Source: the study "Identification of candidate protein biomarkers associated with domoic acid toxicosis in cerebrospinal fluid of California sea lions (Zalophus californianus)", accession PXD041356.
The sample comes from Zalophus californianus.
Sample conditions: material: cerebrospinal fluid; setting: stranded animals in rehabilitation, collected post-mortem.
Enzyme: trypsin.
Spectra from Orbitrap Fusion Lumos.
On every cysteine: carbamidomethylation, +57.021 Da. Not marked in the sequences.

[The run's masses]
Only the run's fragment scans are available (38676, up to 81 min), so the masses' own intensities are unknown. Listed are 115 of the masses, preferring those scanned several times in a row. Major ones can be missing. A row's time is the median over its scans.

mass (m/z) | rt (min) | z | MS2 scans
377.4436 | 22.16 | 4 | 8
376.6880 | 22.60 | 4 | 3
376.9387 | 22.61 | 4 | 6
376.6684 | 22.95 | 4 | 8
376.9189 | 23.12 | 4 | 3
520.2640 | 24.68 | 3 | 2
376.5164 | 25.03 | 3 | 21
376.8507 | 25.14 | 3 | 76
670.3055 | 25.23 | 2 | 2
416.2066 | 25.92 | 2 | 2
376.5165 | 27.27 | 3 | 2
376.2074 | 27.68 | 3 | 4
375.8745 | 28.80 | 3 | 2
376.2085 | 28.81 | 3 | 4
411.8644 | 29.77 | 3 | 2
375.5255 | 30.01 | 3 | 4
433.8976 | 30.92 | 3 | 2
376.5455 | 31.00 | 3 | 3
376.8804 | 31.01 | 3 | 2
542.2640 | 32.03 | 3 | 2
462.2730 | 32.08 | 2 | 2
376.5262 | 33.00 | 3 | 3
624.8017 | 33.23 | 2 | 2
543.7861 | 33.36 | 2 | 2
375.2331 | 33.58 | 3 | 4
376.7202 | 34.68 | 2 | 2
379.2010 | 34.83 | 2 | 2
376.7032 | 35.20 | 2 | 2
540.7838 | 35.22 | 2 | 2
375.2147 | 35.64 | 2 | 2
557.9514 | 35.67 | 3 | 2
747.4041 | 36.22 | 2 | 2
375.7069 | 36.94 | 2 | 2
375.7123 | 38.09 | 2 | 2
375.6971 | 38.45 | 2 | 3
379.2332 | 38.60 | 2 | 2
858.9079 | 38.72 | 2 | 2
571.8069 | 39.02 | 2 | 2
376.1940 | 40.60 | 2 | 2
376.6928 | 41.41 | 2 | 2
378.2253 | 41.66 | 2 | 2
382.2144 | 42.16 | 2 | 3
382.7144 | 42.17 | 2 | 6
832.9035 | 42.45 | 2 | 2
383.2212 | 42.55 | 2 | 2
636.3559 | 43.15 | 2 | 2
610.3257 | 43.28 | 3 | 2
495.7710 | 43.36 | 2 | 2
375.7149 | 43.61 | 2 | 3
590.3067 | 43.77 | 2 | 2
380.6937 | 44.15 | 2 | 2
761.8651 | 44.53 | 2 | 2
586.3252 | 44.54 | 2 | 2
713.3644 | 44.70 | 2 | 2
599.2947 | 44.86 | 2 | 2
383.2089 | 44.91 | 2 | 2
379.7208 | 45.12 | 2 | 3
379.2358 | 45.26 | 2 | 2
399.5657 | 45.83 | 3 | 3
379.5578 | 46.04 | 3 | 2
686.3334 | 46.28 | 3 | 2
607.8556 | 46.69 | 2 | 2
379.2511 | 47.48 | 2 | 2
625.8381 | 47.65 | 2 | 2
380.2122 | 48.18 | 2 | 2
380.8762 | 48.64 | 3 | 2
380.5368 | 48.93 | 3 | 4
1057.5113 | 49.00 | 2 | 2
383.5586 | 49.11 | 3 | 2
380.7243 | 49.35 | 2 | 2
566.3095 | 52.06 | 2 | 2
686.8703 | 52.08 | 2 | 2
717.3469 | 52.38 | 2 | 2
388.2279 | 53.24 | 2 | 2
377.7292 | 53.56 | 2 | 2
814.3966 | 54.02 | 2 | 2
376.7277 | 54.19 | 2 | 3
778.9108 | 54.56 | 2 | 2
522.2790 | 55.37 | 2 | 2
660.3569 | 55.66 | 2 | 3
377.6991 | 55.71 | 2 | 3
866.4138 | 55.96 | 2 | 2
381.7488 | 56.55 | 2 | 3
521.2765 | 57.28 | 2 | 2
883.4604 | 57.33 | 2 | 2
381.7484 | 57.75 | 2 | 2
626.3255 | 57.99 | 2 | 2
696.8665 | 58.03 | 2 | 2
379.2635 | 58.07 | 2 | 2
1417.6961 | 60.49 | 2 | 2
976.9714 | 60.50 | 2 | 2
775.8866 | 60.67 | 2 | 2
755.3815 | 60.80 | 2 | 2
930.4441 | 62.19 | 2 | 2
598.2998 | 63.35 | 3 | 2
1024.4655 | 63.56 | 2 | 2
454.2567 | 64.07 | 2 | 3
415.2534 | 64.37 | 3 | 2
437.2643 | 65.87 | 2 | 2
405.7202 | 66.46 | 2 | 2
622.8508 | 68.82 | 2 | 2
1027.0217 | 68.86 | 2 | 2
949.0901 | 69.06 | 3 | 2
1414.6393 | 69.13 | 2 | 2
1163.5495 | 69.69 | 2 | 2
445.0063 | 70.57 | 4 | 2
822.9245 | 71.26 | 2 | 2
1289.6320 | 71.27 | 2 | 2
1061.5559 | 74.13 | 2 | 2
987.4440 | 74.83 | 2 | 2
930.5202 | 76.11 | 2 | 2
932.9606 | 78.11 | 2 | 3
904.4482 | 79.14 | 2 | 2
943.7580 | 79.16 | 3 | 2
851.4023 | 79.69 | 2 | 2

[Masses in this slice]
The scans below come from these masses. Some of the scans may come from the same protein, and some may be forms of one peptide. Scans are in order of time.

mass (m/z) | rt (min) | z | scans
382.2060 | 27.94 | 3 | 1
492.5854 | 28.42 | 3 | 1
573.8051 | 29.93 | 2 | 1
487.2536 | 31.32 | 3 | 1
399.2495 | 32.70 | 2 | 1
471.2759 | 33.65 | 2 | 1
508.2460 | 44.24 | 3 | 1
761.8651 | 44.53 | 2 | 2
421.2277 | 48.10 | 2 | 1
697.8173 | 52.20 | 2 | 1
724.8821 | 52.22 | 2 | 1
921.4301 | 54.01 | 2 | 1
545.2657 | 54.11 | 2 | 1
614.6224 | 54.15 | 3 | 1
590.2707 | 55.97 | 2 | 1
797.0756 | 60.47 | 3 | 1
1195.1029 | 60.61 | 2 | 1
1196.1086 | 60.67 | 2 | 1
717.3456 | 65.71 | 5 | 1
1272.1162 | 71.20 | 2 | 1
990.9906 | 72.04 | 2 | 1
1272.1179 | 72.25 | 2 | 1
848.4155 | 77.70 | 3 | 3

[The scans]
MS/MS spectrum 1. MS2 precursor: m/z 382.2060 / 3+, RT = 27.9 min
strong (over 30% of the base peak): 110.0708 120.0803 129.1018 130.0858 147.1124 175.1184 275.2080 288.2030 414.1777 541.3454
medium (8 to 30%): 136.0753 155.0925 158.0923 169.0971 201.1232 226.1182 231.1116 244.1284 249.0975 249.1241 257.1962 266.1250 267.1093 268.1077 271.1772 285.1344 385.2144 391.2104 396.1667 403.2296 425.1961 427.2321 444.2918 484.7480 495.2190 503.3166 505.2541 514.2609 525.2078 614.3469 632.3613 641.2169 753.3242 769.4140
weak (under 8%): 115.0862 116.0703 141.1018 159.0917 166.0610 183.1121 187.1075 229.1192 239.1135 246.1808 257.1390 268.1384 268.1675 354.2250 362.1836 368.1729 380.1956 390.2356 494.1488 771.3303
Labelled peaks: 147.1124 is y1 +K; 275.2080 is y2 +K; 390.2356 is y3 +D; 503.3166 is y4 +L; 632.3613 is y5 +E; 769.4140 is y6 +H; 385.2144 is y6^2; 229.1192 is b2 +VE; 129.1018 is y1-H2O; 130.0858 is y1-NH3; 257.1962 is y2-H2O; 187.1075 is y3-NH3^2; 614.3469 is y5-H2O; 514.2609 is y8-H2O^2; 201.1232 is a2; 362.1836 is internal-HEL-H2O; 380.1956 is internal-HEL; 396.1667 is internal-EFH-H2O; 414.1777 is internal-EFH; 495.2190 is internal-HELD; 110.0708 is imm(H); 120.0803 is imm(F)
Best candidate: VEFHELDKK (99%)

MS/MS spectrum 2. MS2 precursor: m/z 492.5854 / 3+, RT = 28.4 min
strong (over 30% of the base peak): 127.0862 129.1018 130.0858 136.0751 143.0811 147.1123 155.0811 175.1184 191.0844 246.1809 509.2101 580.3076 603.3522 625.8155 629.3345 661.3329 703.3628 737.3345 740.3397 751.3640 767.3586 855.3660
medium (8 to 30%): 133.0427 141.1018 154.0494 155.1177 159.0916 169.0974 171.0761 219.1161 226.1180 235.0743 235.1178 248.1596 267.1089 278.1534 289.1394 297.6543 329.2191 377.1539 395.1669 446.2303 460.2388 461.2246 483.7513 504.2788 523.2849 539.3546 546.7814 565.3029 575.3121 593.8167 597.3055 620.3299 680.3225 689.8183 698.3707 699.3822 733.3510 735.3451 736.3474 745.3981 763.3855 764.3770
Labelled peaks: 147.1123 is y1 +K; 246.1809 is y2 +V; 603.3522 is y5 +PLM[Oxidation]; 763.3855 is y6 +C; 546.7814 is y10^2; 597.3055 is y11^2 +T; 625.8155 is y12^2 +G; 661.3329 is y13^2 +A; 155.0811 is b2 +GP; 226.1180 is b3 +A; 129.1018 is y1-H2O; 130.0858 is y1-NH3; 329.2191 is y3-CH4SO; 539.3546 is y5-CH4SO; 699.3822 is y6-CH4SO; 565.3029 is y11-CH4SO^2; 593.8167 is y12-CH4SO^2; 629.3345 is y13-CH4SO^2; 127.0862 is a2; 133.0427 is imm(C(cam))
Best candidate: GPAGTGGSKCPLM[Oxidation]VK (80%); GPAGTGGSKCP[Oxidation]LMVK (20%)

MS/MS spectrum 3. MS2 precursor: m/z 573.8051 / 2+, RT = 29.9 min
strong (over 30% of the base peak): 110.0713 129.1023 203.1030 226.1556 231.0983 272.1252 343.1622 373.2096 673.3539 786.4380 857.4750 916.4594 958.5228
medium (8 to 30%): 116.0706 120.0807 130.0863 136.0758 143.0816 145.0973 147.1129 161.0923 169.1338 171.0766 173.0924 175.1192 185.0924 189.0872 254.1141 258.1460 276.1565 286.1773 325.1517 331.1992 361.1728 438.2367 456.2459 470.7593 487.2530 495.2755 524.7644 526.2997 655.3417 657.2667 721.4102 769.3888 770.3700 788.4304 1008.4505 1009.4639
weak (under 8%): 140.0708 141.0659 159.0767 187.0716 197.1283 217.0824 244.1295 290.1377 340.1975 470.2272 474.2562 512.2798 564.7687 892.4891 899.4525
Labelled peaks: 276.1565 is y2 +KE; 373.2096 is y3 +P; 487.2530 is y4 +N; 673.3539 is y6 +VS; 786.4380 is y7 +L; 857.4750 is y8 +A; 958.5228 is y9 +T; 189.0872 is b2 +ST; 290.1377 is b3 +T; 361.1728 is b4 +A; 474.2562 is b5 +L; 258.1460 is y2-H2O; 470.2272 is y4-NH3; 655.3417 is y6-H2O; 470.7593 is y9-H2O^2; 171.0766 is b2-H2O; 272.1252 is b3-H2O; 343.1622 is b4-H2O; 456.2459 is b5-H2O; 161.0923 is a2; 145.0973 is internal-TA-CO; 173.0924 is internal-TA; 185.0924 is internal-TT-H2O; 203.1030 is internal-TT; 226.1556 is internal-PK; 286.1773 is internal-TAL; 340.1975 is internal-NPK
Best candidate: STTALVSNPKE (99%)

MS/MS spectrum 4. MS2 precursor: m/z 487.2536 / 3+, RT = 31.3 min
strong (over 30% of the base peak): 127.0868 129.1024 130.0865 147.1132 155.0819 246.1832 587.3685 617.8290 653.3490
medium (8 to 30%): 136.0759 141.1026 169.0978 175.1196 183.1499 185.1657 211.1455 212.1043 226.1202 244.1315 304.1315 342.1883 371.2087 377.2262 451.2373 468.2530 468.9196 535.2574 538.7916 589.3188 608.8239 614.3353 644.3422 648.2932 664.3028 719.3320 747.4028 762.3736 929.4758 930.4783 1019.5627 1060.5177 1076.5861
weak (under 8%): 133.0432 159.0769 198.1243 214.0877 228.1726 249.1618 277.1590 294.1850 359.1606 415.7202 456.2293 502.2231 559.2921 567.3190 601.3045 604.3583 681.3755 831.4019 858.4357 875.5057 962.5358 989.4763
Labelled peaks: 147.1132 is y1 +K; 246.1832 is y2 +V; 377.2262 is y3 +M; 587.3685 is y5 +PL; 294.1850 is y5^2; 747.4028 is y6 +C; 875.5057 is y7 +K; 962.5358 is y8 +S; 1019.5627 is y9 +G; 1076.5861 is y10 +G; 538.7916 is y10^2; 589.3188 is y11^2 +T; 617.8290 is y12^2 +G; 653.3490 is y13^2 +A; 468.2530 is y14^3 +P; 155.0819 is b2 +GP; 226.1202 is b3 +A; 129.1024 is y1-H2O; 130.0865 is y1-NH3; 228.1726 is y2-H2O; 608.8239 is y12-H2O^2; 644.3422 is y13-H2O^2; 127.0868 is a2; 198.1243 is a3; 141.1026 is internal-PA-CO; 159.0769 is internal-GT; 169.0978 is internal-PA; 183.1499 is internal-PL-CO; 211.1455 is internal-PL; 342.1883 is internal-PLM; 502.2231 is internal-CPLM; 133.0432 is imm(C(cam))
Best candidate: GPAGTGGSKCPLMVK (99%)

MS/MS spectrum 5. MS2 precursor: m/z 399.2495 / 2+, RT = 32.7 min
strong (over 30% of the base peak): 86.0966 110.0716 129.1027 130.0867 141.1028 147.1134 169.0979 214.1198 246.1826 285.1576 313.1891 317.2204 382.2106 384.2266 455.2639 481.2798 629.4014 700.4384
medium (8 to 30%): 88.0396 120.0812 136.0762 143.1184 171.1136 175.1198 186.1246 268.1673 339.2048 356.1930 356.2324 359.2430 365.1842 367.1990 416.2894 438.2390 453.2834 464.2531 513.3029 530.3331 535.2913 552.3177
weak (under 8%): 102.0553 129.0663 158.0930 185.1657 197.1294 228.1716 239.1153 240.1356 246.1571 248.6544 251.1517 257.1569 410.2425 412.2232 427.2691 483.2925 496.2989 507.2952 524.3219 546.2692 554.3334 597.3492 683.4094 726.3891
Labelled peaks: 147.1134 is y1 +K; 246.1826 is y2 +V; 317.2204 is y3 +A; 416.2894 is y4 +V; 530.3331 is y5 +N; 629.4014 is y6 +V; 700.4384 is y7 +A; 169.0979 is b2 +PA; 268.1673 is b3 +V; 382.2106 is b4 +N; 481.2798 is b5 +V; 552.3177 is b6 +A; 129.1027 is y1-H2O; 130.0867 is y1-NH3; 228.1716 is y2-H2O; 513.3029 is y5-NH3; 257.1569 is y5-NH3^2; 683.4094 is y7-NH3; 365.1842 is b4-NH3; 464.2531 is b5-NH3; 535.2913 is b6-NH3; 141.1028 is a2; 453.2834 is a5; 524.3219 is a6; 143.1184 is internal-AV-CO; 171.1136 is internal-AV; 186.1246 is internal-VN-CO; 214.1198 is internal-VN; 285.1576 is internal-AVN; 313.1891 is internal-VNV; 384.2266 is internal-AVNV
Best candidate: PAVNVAVK (99%)

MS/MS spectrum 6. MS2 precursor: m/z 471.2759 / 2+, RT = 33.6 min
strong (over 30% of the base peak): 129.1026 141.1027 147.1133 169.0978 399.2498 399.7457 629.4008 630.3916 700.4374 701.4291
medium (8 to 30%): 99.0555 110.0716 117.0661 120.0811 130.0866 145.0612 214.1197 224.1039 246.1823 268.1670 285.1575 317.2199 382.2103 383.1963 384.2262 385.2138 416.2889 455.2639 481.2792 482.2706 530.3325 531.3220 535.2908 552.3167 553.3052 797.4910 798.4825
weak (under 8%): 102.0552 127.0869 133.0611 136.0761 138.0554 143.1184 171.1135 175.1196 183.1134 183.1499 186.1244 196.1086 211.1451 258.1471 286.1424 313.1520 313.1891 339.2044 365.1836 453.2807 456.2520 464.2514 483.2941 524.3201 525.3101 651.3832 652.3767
Compared with scan 5, the neutral mass is about 144.05 Da heavier. Recurring here: that scan's y1, y2, y3, y4, y5, y6 and y7. Shifted by that mass: that scan's b2 to 313.1520 (b4 here).
Labelled peaks: 147.1133 is y1 +K; 246.1823 is y2 +V; 317.2199 is y3 +A; 416.2889 is y4 +V; 530.3325 is y5 +N; 629.4008 is y6 +V; 700.4374 is y7 +A; 797.4910 is y8 +P; 399.2498 is y8^2; 145.0612 is b2 +GS; 313.1520 is b4 +PA; 129.1026 is y1-H2O; 130.0866 is y1-NH3; 224.1039 is b3-H2O; 117.0661 is a2; 214.1197 is a3; 285.1575 is a4; 268.1670 is internal-PAV; 313.1891 is internal-VNV; 382.2103 is internal-PAVN; 384.2262 is internal-AVNV; 481.2792 is internal-PAVNV; 552.3167 is internal-PAVNVA
Best candidate: GSPAVNVAVK (99%)

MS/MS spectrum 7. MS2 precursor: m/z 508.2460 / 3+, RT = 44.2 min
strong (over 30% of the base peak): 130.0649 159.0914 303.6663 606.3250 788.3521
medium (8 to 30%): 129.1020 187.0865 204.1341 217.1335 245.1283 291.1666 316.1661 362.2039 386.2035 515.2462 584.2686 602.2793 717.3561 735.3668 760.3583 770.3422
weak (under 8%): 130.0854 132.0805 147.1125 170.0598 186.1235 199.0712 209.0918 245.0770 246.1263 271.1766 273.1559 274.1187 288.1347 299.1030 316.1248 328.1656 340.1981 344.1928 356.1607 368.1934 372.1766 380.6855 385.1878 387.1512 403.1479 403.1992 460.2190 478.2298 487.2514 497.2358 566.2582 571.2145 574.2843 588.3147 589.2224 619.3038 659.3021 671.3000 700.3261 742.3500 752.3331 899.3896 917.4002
Labelled peaks: 147.1125 is y1 +K; 204.1341 is y2 +G; 291.1666 is y3 +S; 362.2039 is y4 +A; 606.3250 is y6 +PF; 303.6663 is y6^2; 735.3668 is y7 +E; 271.1766 is b3 +KAA; 386.2035 is b4 +D; 515.2462 is b5 +E; 602.2793 is b6 +S; 788.3521 is b7 +W; 917.4002 is b8 +E; 129.1020 is y1-H2O; 130.0854 is y1-NH3; 186.1235 is y2-H2O; 273.1559 is y3-H2O; 344.1928 is y4-H2O; 588.3147 is y6-H2O; 717.3561 is y7-H2O; 497.2358 is b5-H2O; 584.2686 is b6-H2O; 770.3422 is b7-H2O; 899.3896 is b8-H2O; 487.2514 is a5; 574.2843 is a6; 760.3583 is a7; 217.1335 is internal-PF-CO; 245.0770 is internal-DE; 245.1283 is internal-PF; 246.1263 is internal-SW-CO; 274.1187 is internal-SW; 316.1661 is internal-PFA; 387.1512 is internal-AADE; 403.1479 is internal-ADES; 403.1992 is internal-PFAS; 460.2190 is internal-PFASG; 159.0914 is imm(W)
Best candidate: KAADESWEPFASGK (99%)

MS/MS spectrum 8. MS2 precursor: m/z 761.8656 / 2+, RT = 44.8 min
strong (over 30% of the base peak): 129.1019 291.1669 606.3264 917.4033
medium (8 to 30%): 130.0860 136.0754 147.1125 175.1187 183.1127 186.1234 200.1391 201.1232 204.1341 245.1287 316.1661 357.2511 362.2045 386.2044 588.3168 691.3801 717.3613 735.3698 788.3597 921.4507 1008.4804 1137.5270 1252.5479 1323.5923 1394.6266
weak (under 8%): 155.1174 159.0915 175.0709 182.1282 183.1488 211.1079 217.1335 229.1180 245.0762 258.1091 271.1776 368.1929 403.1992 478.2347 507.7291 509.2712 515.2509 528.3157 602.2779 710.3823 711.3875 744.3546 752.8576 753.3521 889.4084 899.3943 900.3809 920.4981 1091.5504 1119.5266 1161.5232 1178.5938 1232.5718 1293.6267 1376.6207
Same neutral mass as scan 7, at another charge. The peaks in common include that scan's b7, b8, y1, y2, y3, y4, y6 and y7.
Labelled peaks: 147.1125 is y1 +K; 204.1341 is y2 +G; 291.1669 is y3 +S; 362.2045 is y4 +A; 509.2712 is y5 +F; 606.3264 is y6 +P; 735.3698 is y7 +E; 368.1929 is y7^2; 921.4507 is y8 +W; 1008.4804 is y9 +S; 1137.5270 is y10 +E; 1252.5479 is y11 +D; 1323.5923 is y12 +A; 1394.6266 is y13 +A; 200.1391 is b2 +KA; 271.1776 is b3 +A; 386.2044 is b4 +D; 515.2509 is b5 +E; 602.2779 is b6 +S; 788.3597 is b7 +W; 917.4033 is b8 +E; 507.7291 is b9^2 +P; 1161.5232 is b10 +F; 1232.5718 is b11 +A; 1376.6207 is b13 +SG; 129.1019 is y1-H2O; 130.0860 is y1-NH3; 186.1234 is y2-H2O; 588.3168 is y6-H2O; 717.3613 is y7-H2O; 1119.5266 is y10-H2O; 182.1282 is b2-H2O; 183.1127 is b2-NH3; 899.3943 is b8-H2O; 900.3809 is b8-NH3; 889.4084 is a8; 752.8576 is parent-H2O^2; 753.3521 is parent-NH3^2; 217.1335 is internal-PF-CO; 245.0762 is internal-DE; 245.1287 is internal-PF; 258.1091 is internal-AAD; 316.1661 is internal-PFA; 403.1992 is internal-PFAS; 159.0915 is imm(W)
Best candidate: KAADESWEPFASGK (99%)

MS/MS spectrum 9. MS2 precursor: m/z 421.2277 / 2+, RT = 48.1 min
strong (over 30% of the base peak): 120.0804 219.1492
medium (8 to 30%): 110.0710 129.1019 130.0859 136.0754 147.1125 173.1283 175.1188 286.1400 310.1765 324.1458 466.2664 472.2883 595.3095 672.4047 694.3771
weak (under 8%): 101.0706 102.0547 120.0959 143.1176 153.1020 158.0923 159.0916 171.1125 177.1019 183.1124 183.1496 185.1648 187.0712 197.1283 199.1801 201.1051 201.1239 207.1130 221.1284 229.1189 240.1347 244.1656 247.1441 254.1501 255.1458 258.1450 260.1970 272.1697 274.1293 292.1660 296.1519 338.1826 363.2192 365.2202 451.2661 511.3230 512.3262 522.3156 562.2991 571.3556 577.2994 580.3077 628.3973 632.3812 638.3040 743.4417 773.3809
Labelled peaks: 147.1125 is y1 +K; 310.1765 is y2 +Y; 466.2664 is y4 +GV; 595.3095 is y5 +E; 694.3771 is y6 +V; 247.1441 is b2 +FV; 129.1019 is y1-H2O; 130.0859 is y1-NH3; 292.1660 is y2-H2O; 577.2994 is y5-H2O; 219.1492 is a2; 187.0712 is internal-EG; 201.1239 is internal-VE-CO; 229.1189 is internal-VE; 286.1400 is internal-VEG; 102.0547 is imm(E); 120.0804 is imm(F); 136.0754 is imm(Y)
Best candidate: FVEGVYK (99%)

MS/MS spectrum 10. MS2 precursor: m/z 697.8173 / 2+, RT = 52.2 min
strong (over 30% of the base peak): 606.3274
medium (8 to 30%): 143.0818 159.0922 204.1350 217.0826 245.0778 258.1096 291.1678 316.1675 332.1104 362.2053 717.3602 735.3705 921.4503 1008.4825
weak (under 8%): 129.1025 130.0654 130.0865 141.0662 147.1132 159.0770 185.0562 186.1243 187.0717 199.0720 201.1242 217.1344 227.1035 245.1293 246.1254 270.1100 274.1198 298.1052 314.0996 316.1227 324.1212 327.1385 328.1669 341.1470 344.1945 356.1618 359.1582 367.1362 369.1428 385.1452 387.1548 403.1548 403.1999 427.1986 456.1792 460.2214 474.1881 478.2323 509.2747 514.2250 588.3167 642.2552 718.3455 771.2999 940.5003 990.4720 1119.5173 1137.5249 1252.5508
Against scan 7, the neutral mass is about 128.10 Da lighter. Recurring here: scan 7's y1, y2, y3, y4, y6 and y7. Moved by the same mass: that scan's b3 to 143.0818 (b2 here), b4 to 258.1096 (b3 here), b5 to 387.1548 (b4 here), b6 to 474.1881 (b5 here).
Labelled peaks: 147.1132 is y1 +K; 204.1350 is y2 +G; 291.1678 is y3 +S; 362.2053 is y4 +A; 509.2747 is y5 +F; 606.3274 is y6 +P; 735.3705 is y7 +E; 921.4503 is y8 +W; 1008.4825 is y9 +S; 1137.5249 is y10 +E; 1252.5508 is y11 +D; 143.0818 is b2 +AA; 258.1096 is b3 +D; 387.1548 is b4 +E; 474.1881 is b5 +S; 129.1025 is y1-H2O; 130.0865 is y1-NH3; 186.1243 is y2-H2O; 344.1945 is y4-H2O; 588.3167 is y6-H2O; 717.3602 is y7-H2O; 718.3455 is y7-NH3; 990.4720 is y9-H2O; 1119.5173 is y10-H2O; 369.1428 is b4-H2O; 456.1792 is b5-H2O; 642.2552 is b6-H2O; 771.2999 is b7-H2O; 359.1582 is a4; 141.0662 is internal-AS-H2O; 159.0770 is internal-AS; 187.0717 is internal-AD; 199.0720 is internal-ES-H2O; 217.0826 is internal-ES; 217.1344 is internal-PF-CO; 227.1035 is internal-EP; 245.0778 is internal-DE; 245.1293 is internal-PF; 246.1254 is internal-SW-CO; 274.1198 is internal-SW; 314.0996 is internal-DES-H2O; 316.1675 is internal-PFA; 332.1104 is internal-DES; 403.1999 is internal-PFAS; 460.2214 is internal-PFASG; 159.0922 is imm(W)
Best candidate: AADESWEPFASGK (99%)

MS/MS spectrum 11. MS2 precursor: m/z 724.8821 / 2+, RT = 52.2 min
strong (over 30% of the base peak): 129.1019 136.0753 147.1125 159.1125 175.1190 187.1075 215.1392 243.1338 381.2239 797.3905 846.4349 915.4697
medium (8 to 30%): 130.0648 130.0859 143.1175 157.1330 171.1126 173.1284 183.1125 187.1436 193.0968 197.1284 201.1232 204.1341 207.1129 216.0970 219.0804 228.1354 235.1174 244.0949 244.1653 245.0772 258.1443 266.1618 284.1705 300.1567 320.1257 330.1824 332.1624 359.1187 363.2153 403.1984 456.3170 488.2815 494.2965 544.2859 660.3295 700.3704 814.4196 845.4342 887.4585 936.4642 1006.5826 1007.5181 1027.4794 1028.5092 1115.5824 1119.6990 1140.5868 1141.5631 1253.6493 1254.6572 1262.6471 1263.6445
Labelled peaks: 147.1125 is y1 +K; 284.1705 is y2 +H; 381.2239 is y3 +P; 544.2859 is y4 +Y; 700.3704 is y6 +GV; 814.4196 is y7 +N; 915.4697 is y8 +T; 1115.5824 is y10 +SL; 1262.6471 is y11 +F; 187.1075 is b2 +SV; 129.1019 is y1-H2O; 130.0859 is y1-NH3; 266.1618 is y2-H2O; 363.2153 is y3-H2O; 797.3905 is y7-NH3; 403.1984 is b4-H2O; 887.4585 is b9-H2O; 159.1125 is a2; 136.0753 is imm(Y); 1263.6445 is y11 M+1
Best candidate: SVFSLTNGVYPHK (99%)

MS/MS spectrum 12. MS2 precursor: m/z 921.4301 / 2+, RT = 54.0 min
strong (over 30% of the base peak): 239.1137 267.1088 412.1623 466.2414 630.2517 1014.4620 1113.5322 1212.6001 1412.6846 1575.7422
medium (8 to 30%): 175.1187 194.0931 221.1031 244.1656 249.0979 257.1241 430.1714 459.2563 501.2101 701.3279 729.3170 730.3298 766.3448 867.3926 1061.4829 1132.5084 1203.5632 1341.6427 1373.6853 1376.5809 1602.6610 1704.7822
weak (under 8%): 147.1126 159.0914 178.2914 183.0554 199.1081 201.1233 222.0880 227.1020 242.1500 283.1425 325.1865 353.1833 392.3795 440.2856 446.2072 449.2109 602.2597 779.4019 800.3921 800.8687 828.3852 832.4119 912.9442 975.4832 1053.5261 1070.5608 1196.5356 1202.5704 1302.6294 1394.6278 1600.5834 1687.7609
Labelled peaks: 175.1187 is y1 +R; 466.2414 is y4 +SGF; 766.3448 is y7 +AND; 867.3926 is y8 +T; 1014.4620 is y9 +F; 1113.5322 is y10 +V; 1212.6001 is y11 +V; 1341.6427 is y12 +E; 1412.6846 is y13 +A; 1575.7422 is y14 +Y; 1704.7822 is y15 +E; 267.1088 is b2 +HE; 430.1714 is b3 +Y; 501.2101 is b4 +A; 630.2517 is b5 +E; 729.3170 is b6 +V; 828.3852 is b7 +V; 449.2109 is y4-NH3; 1687.7609 is y15-NH3; 249.0979 is b2-H2O; 412.1623 is b3-H2O; 239.1137 is a2; 602.2597 is a5; 701.3279 is a6; 800.3921 is a7
Best candidate: HEYAEVVFTANDSGFR (99%)

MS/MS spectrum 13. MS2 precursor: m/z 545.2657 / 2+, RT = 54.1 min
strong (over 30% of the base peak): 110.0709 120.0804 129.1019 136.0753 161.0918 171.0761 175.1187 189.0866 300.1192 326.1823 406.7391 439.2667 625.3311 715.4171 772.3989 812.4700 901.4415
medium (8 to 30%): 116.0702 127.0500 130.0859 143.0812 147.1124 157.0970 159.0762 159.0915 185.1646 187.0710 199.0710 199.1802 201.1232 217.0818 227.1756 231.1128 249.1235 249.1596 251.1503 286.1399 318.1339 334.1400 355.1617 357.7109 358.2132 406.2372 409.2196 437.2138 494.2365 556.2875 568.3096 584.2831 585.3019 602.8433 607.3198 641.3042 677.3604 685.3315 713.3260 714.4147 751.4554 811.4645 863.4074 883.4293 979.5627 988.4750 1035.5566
Labelled peaks: 326.1823 is y3 +HGL; 439.2667 is y4 +L; 568.3096 is y5 +E; 625.3311 is y6 +G; 772.3989 is y7 +F; 901.4415 is y8 +E; 988.4750 is y9 +S; 189.0866 is b2 +TS; 607.3198 is y6-H2O; 883.4293 is y8-H2O; 171.0761 is b2-H2O; 300.1192 is b3-H2O; 161.0918 is a2; 159.0762 is internal-GE-CO; 187.0710 is internal-GE; 199.0710 is internal-SE-H2O; 217.0818 is internal-SE; 251.1503 is internal-LH; 334.1400 is internal-EFG; 437.2138 is internal-GELH; 110.0709 is imm(H); 120.0804 is imm(F)
Best candidate: TSEFGELHGL (99%)

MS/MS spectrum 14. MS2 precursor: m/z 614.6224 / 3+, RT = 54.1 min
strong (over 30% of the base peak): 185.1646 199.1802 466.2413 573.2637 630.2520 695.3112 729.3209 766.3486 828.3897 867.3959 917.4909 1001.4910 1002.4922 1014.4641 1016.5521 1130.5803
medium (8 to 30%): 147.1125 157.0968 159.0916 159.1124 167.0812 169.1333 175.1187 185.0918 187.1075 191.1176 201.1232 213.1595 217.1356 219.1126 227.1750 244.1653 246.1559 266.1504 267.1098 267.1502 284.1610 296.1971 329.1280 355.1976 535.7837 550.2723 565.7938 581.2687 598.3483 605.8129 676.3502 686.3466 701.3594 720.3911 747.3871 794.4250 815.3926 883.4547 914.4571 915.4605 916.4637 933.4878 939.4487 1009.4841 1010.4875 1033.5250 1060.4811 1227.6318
The same neutral mass as scan 12, at another charge and at about the same time. Recurring here: scan 12's b5, b6, b7, y1, y4, y7, y8 and y9.
Labelled peaks: 175.1187 is y1 +R; 466.2413 is y4 +SGF; 581.2687 is y5 +D; 695.3112 is y6 +N; 766.3486 is y7 +A; 867.3959 is y8 +T; 1014.4641 is y9 +F; 267.1098 is b2 +HE; 630.2520 is b5 +YAE; 729.3209 is b6 +V; 828.3897 is b7 +V
Best candidate: HEYAEVVFTANDSGFR (99%)

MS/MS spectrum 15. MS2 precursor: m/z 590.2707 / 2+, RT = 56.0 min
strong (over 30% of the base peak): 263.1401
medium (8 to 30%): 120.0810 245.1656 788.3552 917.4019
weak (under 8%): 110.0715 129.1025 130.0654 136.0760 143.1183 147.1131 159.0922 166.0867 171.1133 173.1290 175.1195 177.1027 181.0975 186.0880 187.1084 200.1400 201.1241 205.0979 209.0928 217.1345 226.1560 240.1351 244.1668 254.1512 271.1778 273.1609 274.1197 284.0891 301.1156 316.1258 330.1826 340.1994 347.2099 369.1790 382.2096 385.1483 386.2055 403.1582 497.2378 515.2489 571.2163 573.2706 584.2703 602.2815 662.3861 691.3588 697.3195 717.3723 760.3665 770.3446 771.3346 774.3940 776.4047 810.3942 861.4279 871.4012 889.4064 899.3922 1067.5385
Compared with scan 7, this peptide measures about 343.19 Da lighter. The peaks in common include that scan's b3, b4, b5, b6, b7 and b8. Shifted by that mass: scan 7's y6 to 263.1401 (y2 here).
Labelled peaks: 166.0867 is y1 +F; 263.1401 is y2 +P; 200.1400 is b2 +KA; 271.1778 is b3 +A; 386.2055 is b4 +D; 515.2489 is b5 +E; 602.2815 is b6 +S; 788.3552 is b7 +W; 917.4019 is b8 +E; 254.1512 is b3-NH3; 369.1790 is b4-NH3; 497.2378 is b5-H2O; 584.2703 is b6-H2O; 770.3446 is b7-H2O; 771.3346 is b7-NH3; 899.3922 is b8-H2O; 760.3665 is a7; 889.4064 is a8; 274.1197 is internal-SW; 120.0810 is imm(F); 159.0922 is imm(W)
Best candidate: KAADESWEPF (99%)

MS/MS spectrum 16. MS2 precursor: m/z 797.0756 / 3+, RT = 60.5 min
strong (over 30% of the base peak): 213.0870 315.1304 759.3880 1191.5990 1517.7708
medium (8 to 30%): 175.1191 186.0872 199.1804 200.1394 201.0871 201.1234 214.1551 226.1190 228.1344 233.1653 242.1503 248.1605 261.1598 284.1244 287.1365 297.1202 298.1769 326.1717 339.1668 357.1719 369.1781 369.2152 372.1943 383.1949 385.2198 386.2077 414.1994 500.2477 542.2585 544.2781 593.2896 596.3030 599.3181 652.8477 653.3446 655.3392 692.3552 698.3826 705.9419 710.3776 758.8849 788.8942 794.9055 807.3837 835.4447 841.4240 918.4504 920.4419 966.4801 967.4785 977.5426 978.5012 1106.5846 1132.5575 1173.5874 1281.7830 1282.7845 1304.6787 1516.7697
Labelled peaks: 248.1605 is y2 +TK; 385.2198 is y3 +H; 500.2477 is y4 +D; 599.3181 is y5 +V; 698.3826 is y6 +V; 835.4447 is y7 +H; 966.4801 is y8 +M; 1191.5990 is y10 +PQ; 596.3030 is y10^2; 1304.6787 is y11 +I; 652.8477 is y11^2; 1516.7697 is y13 +PD; 758.8849 is y13^2; 186.0872 is b3 +GGA; 315.1304 is b4 +E; 414.1994 is b5 +V; 542.2585 is b6 +Q; 655.3392 is b7 +I; 1173.5874 is y10-H2O; 297.1202 is b4-H2O; 287.1365 is a4; 386.2077 is a5; 200.1394 is internal-VQ-CO; 201.0871 is internal-AE; 213.0870 is internal-PD; 214.1551 is internal-QI-CO; 226.1190 is internal-PQ; 228.1344 is internal-VQ; 233.1653 is internal-IF-CO; 242.1503 is internal-QI; 261.1598 is internal-IF; 284.1244 is internal-APD; 326.1717 is internal-PDI; 593.2896 is internal-PQMHV; 692.3552 is internal-PQMHVV; 653.3446 is y11^2 M+1; 759.3880 is y13^2 M+1; 967.4785 is y8 M+1; 1517.7708 is y13 M+1
Best candidate: GGAEVQIFAPDIPQMHVVDHTK (99%)

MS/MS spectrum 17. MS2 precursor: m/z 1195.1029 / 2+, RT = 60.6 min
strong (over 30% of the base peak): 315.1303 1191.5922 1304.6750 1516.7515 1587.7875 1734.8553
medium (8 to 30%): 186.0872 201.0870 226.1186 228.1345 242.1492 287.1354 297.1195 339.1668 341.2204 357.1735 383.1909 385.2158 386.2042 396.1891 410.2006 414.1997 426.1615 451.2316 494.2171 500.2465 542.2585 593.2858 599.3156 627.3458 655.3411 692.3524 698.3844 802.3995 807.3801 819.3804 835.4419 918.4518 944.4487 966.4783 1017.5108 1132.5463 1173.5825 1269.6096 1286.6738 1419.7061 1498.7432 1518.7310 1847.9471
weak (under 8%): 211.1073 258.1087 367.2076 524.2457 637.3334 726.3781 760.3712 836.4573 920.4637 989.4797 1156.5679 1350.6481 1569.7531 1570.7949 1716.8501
Same neutral mass as scan 16, at another charge and at about the same time. Recurring here: that scan's y4, y5, y6, y7, y8, y10, y11 and y13.
Labelled peaks: 385.2158 is y3 +HTK; 500.2465 is y4 +D; 599.3156 is y5 +V; 698.3844 is y6 +V; 835.4419 is y7 +H; 966.4783 is y8 +M; 1191.5922 is y10 +PQ; 1304.6750 is y11 +I; 1419.7061 is y12 +D; 1516.7515 is y13 +P; 1587.7875 is y14 +A; 1734.8553 is y15 +F; 1847.9471 is y16 +I; 186.0872 is b3 +GGA; 315.1303 is b4 +E; 414.1997 is b5 +V; 542.2585 is b6 +Q; 655.3411 is b7 +I; 802.3995 is b8 +F; 367.2076 is y3-H2O; 1173.5825 is y10-H2O; 1286.6738 is y11-H2O; 1498.7432 is y13-H2O; 1716.8501 is y15-H2O; 297.1195 is b4-H2O; 396.1891 is b5-H2O; 524.2457 is b6-H2O; 637.3334 is b7-H2O; 287.1354 is a4; 386.2042 is a5; 627.3458 is a7; 201.0870 is internal-AE; 226.1186 is internal-PQ; 228.1345 is internal-VQ; 242.1492 is internal-QI; 258.1087 is internal-GAE; 341.2204 is internal-VQI; 451.2316 is internal-HVVD; 494.2171 is internal-PQMH; 593.2858 is internal-PQMHV; 692.3524 is internal-PQMHVV
Best candidate: GGAEVQIFAPDIPQMHVVDHTK (99%)

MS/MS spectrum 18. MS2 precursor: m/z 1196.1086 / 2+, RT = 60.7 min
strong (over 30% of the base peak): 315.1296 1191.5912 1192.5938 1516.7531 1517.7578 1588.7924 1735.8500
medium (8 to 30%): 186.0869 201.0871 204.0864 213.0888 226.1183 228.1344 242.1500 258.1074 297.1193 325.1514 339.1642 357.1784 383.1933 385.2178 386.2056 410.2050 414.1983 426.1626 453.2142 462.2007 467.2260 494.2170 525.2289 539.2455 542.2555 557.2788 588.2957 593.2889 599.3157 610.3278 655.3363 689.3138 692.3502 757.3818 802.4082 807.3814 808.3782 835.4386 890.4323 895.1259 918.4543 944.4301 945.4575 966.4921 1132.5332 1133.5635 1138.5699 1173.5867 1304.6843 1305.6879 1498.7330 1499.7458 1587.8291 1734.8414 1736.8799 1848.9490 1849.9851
Labelled peaks: 385.2178 is y3 +HTK; 599.3157 is y5 +VD; 835.4386 is y7 +HV; 966.4921 is y8 +M; 1191.5912 is y10 +PQ; 1304.6843 is y11 +I; 1516.7531 is y13 +PD; 1734.8414 is y15 +FA; 186.0869 is b3 +GGA; 315.1296 is b4 +E; 414.1983 is b5 +V; 542.2555 is b6 +Q; 655.3363 is b7 +I; 802.4082 is b8 +F; 1173.5867 is y10-H2O; 1498.7330 is y13-H2O; 1499.7458 is y13-NH3; 297.1193 is b4-H2O; 525.2289 is b6-NH3; 386.2056 is a5; 258.1074 is internal-GAE; 339.1642 is internal-EVQ-H2O; 357.1784 is internal-EVQ; 494.2170 is internal-PQMH; 593.2889 is internal-PQMHV; 692.3502 is internal-PQMHVV; 1192.5938 is y10 M+1; 1305.6879 is y11 M+1; 1517.7578 is y13 M+1; 1735.8500 is y15 M+1
Best candidate: GGAEVQIFAPDIPQMHVVDHTK isolated at M+2 (99%)

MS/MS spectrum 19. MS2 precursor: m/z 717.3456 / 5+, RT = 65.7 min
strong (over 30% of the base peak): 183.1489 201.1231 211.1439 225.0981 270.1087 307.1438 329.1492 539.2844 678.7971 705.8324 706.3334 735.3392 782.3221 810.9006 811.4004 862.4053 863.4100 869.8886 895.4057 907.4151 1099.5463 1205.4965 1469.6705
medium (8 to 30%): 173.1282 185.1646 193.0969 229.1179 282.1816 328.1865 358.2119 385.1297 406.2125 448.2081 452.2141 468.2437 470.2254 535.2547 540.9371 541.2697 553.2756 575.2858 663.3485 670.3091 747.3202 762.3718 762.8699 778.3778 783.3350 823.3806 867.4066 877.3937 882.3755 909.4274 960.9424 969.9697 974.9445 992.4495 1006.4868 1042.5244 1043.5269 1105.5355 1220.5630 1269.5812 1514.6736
Labelled peaks: none made
Best candidate: unknown

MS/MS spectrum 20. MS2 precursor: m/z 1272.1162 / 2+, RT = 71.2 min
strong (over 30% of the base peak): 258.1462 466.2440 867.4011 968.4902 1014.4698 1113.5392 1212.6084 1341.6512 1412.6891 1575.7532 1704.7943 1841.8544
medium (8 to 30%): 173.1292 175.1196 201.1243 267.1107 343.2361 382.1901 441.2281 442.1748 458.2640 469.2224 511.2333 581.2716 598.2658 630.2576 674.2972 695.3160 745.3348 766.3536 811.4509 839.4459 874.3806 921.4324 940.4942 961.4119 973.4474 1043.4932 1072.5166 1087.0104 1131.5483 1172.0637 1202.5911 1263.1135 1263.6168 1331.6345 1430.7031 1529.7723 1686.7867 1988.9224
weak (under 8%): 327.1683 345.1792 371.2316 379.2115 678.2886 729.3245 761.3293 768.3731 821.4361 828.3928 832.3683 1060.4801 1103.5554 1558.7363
Compared with scan 12, the neutral mass is about 701.37 Da heavier. Shared peaks include that scan's y8, y9, y10, y11, y12, y13, y14 and y15. Moved by the same mass: that scan's b2 to 968.4902 (b9 here), b3 to 1131.5483 (b10 here), b4 to 1202.5911 (b11 here), b5 to 1331.6345 (b12 here), b6 to 1430.7031 (b13 here).
Labelled peaks: 175.1196 is y1 +R; 379.2115 is y3 +GF; 466.2440 is y4 +S; 581.2716 is y5 +D; 695.3160 is y6 +N; 766.3536 is y7 +A; 867.4011 is y8 +T; 1014.4698 is y9 +F; 1113.5392 is y10 +V; 1212.6084 is y11 +V; 1341.6512 is y12 +E; 1412.6891 is y13 +A; 1575.7532 is y14 +Y; 1704.7943 is y15 +E; 1841.8544 is y16 +H; 921.4324 is y16^2; 1988.9224 is y17 +F; 1043.4932 is y18^2 +P; 1087.0104 is y19^2 +S; 1172.0637 is y21^2 +GI; 201.1243 is b2 +SL; 258.1462 is b3 +G; 371.2316 is b4 +I; 458.2640 is b5 +S; 839.4459 is b8 +PFH; 968.4902 is b9 +E; 1131.5483 is b10 +Y; 1202.5911 is b11 +A; 1331.6345 is b12 +E; 1430.7031 is b13 +V; 1529.7723 is b14 +V; 678.2886 is y6-NH3; 1558.7363 is y14-NH3; 1686.7867 is y15-H2O; 821.4361 is b8-H2O; 173.1292 is a2; 343.2361 is a4; 811.4509 is a8; 940.4942 is a9; 1103.5554 is a10; 1263.1135 is parent-H2O^2; 1263.6168 is parent-NH3^2; 267.1107 is internal-HE; 382.1901 is internal-PFH; 469.2224 is internal-SPFH; 511.2333 is internal-PFHE; 674.2972 is internal-PFHEY; 745.3348 is internal-PFHEYA
Best candidate: SLGISPFHEYAEVVFTANDSGFR (99%)

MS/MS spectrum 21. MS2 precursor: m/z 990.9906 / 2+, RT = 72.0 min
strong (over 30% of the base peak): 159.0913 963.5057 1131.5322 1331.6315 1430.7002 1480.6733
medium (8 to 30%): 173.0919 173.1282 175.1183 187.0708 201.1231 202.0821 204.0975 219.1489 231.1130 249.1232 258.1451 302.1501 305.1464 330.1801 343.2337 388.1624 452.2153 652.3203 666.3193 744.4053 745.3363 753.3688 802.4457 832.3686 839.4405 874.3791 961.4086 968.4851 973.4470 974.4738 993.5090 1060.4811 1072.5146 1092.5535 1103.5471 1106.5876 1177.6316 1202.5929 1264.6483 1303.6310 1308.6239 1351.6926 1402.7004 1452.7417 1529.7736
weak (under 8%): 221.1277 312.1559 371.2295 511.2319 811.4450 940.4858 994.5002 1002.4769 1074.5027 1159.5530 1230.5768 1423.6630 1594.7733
Compared with scan 20, this peptide measures about 562.25 Da lighter. Recurring here: that scan's b3, b4, b8, b9, b11, b12, b13 and b14. Moved by the same mass: that scan's y7 to 204.0975 (y2 here), y8 to 305.1464 (y3 here), y9 to 452.2153 (y4 here).
Labelled peaks: 204.0975 is y2 +AN; 305.1464 is y3 +T; 452.2153 is y4 +F; 201.1231 is b2 +SL; 258.1451 is b3 +G; 371.2295 is b4 +I; 839.4405 is b8; 968.4851 is b9 +E; 1202.5929 is b11 +YA; 1331.6315 is b12 +E; 666.3193 is b12^2; 1430.7002 is b13 +V; 1529.7736 is b14 +V; 187.0708 is y2-NH3; 173.1282 is a2; 343.2337 is a4; 811.4450 is a8; 940.4858 is a9; 1303.6310 is a12; 1402.7004 is a13; 173.0919 is internal-TA; 221.1277 is internal-FT-CO; 231.1130 is internal-FT-H2O; 249.1232 is internal-FT; 511.2319 is internal-PFHE; 745.3363 is internal-PFHEYA
Best candidate: SLGISPFHEYAEVVFTAN (99%)

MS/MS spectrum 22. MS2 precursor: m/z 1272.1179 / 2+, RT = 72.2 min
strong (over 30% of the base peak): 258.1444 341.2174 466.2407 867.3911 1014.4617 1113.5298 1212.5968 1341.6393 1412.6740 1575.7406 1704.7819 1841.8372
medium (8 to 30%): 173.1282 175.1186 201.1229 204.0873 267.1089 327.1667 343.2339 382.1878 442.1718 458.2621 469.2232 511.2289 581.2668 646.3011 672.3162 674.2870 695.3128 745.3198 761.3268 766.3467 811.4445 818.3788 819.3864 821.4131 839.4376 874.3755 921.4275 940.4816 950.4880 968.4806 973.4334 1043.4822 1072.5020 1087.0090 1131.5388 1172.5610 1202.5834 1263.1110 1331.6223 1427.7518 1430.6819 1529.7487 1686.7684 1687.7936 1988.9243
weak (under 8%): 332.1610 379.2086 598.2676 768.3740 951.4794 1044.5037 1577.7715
Same precursor as scan 20. Shared peaks include scan 20's y13, y14, y15, y16, y16^2, y17, y18^2 and y19^2.
Labelled peaks: 175.1186 is y1 +R; 379.2086 is y3 +GF; 466.2407 is y4 +S; 581.2668 is y5 +D; 695.3128 is y6 +N; 766.3467 is y7 +A; 867.3911 is y8 +T; 1014.4617 is y9 +F; 1113.5298 is y10 +V; 1212.5968 is y11 +V; 1341.6393 is y12 +E; 1412.6740 is y13 +A; 1575.7406 is y14 +Y; 1704.7819 is y15 +E; 1841.8372 is y16 +H; 921.4275 is y16^2; 1988.9243 is y17 +F; 1043.4822 is y18^2 +P; 1087.0090 is y19^2 +S; 201.1229 is b2 +SL; 258.1444 is b3 +G; 458.2621 is b5 +IS; 839.4376 is b8 +PFH; 968.4806 is b9 +E; 1131.5388 is b10 +Y; 1202.5834 is b11 +A; 1331.6223 is b12 +E; 1430.6819 is b13 +V; 1529.7487 is b14 +V; 1686.7684 is y15-H2O; 173.1282 is a2; 811.4445 is a8; 940.4816 is a9; 1263.1110 is parent-H2O^2; 267.1089 is internal-HE; 332.1610 is internal-SPF; 382.1878 is internal-PFH; 511.2289 is internal-PFHE; 674.2870 is internal-PFHEY
Best candidate: SLGISPFHEYAEVVFTANDSGFR (99%)

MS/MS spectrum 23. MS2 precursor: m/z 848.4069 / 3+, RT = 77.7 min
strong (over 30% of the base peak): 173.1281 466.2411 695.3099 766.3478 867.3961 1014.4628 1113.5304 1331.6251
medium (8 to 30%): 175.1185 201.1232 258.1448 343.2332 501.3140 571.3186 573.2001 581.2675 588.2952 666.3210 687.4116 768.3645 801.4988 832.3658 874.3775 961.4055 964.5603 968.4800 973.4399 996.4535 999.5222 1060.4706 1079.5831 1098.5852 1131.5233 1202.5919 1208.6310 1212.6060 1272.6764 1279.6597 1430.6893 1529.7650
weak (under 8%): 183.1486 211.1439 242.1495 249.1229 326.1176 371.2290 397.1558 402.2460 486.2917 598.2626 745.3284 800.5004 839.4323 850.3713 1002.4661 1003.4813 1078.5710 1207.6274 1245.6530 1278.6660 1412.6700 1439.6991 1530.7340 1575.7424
Same neutral mass as scan 20, in a different charge state, but 7 min later. Recurring here: that scan's y6, y7, y8, y9, y10, y11, y13 and y14.
Labelled peaks: 175.1185 is y1 +R; 466.2411 is y4 +SGF; 581.2675 is y5 +D; 695.3099 is y6 +N; 766.3478 is y7 +A; 867.3961 is y8 +T; 1014.4628 is y9 +F; 1113.5304 is y10 +V; 1212.6060 is y11 +V; 1412.6700 is y13 +AE; 1575.7424 is y14 +Y; 201.1232 is b2 +SL; 258.1448 is b3 +G; 371.2290 is b4 +I; 839.4323 is b8; 968.4800 is b9 +E; 1202.5919 is b11 +YA; 1331.6251 is b12 +E; 666.3210 is b12^2; 1430.6893 is b13 +V; 1529.7650 is b14 +V; 850.3713 is y8-NH3; 996.4535 is y9-H2O; 173.1281 is a2; 343.2332 is a4; 249.1229 is internal-FT; 745.3284 is internal-PFHEYA
Best candidate: SLGISPFHEYAEVVFTANDSGFR (90%)

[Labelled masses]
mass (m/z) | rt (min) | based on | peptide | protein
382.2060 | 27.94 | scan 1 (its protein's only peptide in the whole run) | VEFHELDKK | PMM2 (rests on one peptide)
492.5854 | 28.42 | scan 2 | GPAGTGGSKCPLM[Oxidation]VK (site uncertain) | TTR
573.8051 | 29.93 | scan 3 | STTALVSNPKE | TTR
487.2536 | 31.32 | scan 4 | GPAGTGGSKCPLMVK | TTR
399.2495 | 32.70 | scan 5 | PAVNVAVK | TTR
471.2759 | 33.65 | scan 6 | GSPAVNVAVK | TTR
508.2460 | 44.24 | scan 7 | KAADESWEPFASGK | TTR
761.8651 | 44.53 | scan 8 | KAADESWEPFASGK | TTR
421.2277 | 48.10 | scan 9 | FVEGVYK | TTR
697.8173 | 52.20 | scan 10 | AADESWEPFASGK | TTR
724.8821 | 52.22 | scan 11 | SVFSLTNGVYPHK | RPL6
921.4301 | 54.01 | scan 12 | HEYAEVVFTANDSGFR | TTR
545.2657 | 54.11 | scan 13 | TSEFGELHGL | TTR
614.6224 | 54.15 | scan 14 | HEYAEVVFTANDSGFR | TTR
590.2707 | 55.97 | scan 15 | KAADESWEPF | TTR
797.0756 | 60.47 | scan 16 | GGAEVQIFAPDIPQMHVVDHTK | GATD3A
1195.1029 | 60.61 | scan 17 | GGAEVQIFAPDIPQMHVVDHTK | GATD3A
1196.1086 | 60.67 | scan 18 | GGAEVQIFAPDIPQMHVVDHTK isolated at M+2 | GATD3A
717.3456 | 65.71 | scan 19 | unknown | -
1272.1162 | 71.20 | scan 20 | SLGISPFHEYAEVVFTANDSGFR | TTR
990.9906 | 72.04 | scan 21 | SLGISPFHEYAEVVFTAN | TTR
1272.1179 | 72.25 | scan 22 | SLGISPFHEYAEVVFTANDSGFR | TTR
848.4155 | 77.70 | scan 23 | SLGISPFHEYAEVVFTANDSGFR | TTR

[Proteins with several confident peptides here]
- Scans 2, 3, 4, 5, 6, 7, 8, 9, 10, 12, 13, 14, 15, 20, 21, 22 and 23: 12 peptides of Transthyretin (TTR, A0A6J2BQ58). These scans cover residues 21-35, 42-51, 55-78, 84-90, 101-123 and 137-147 of its 147 residues.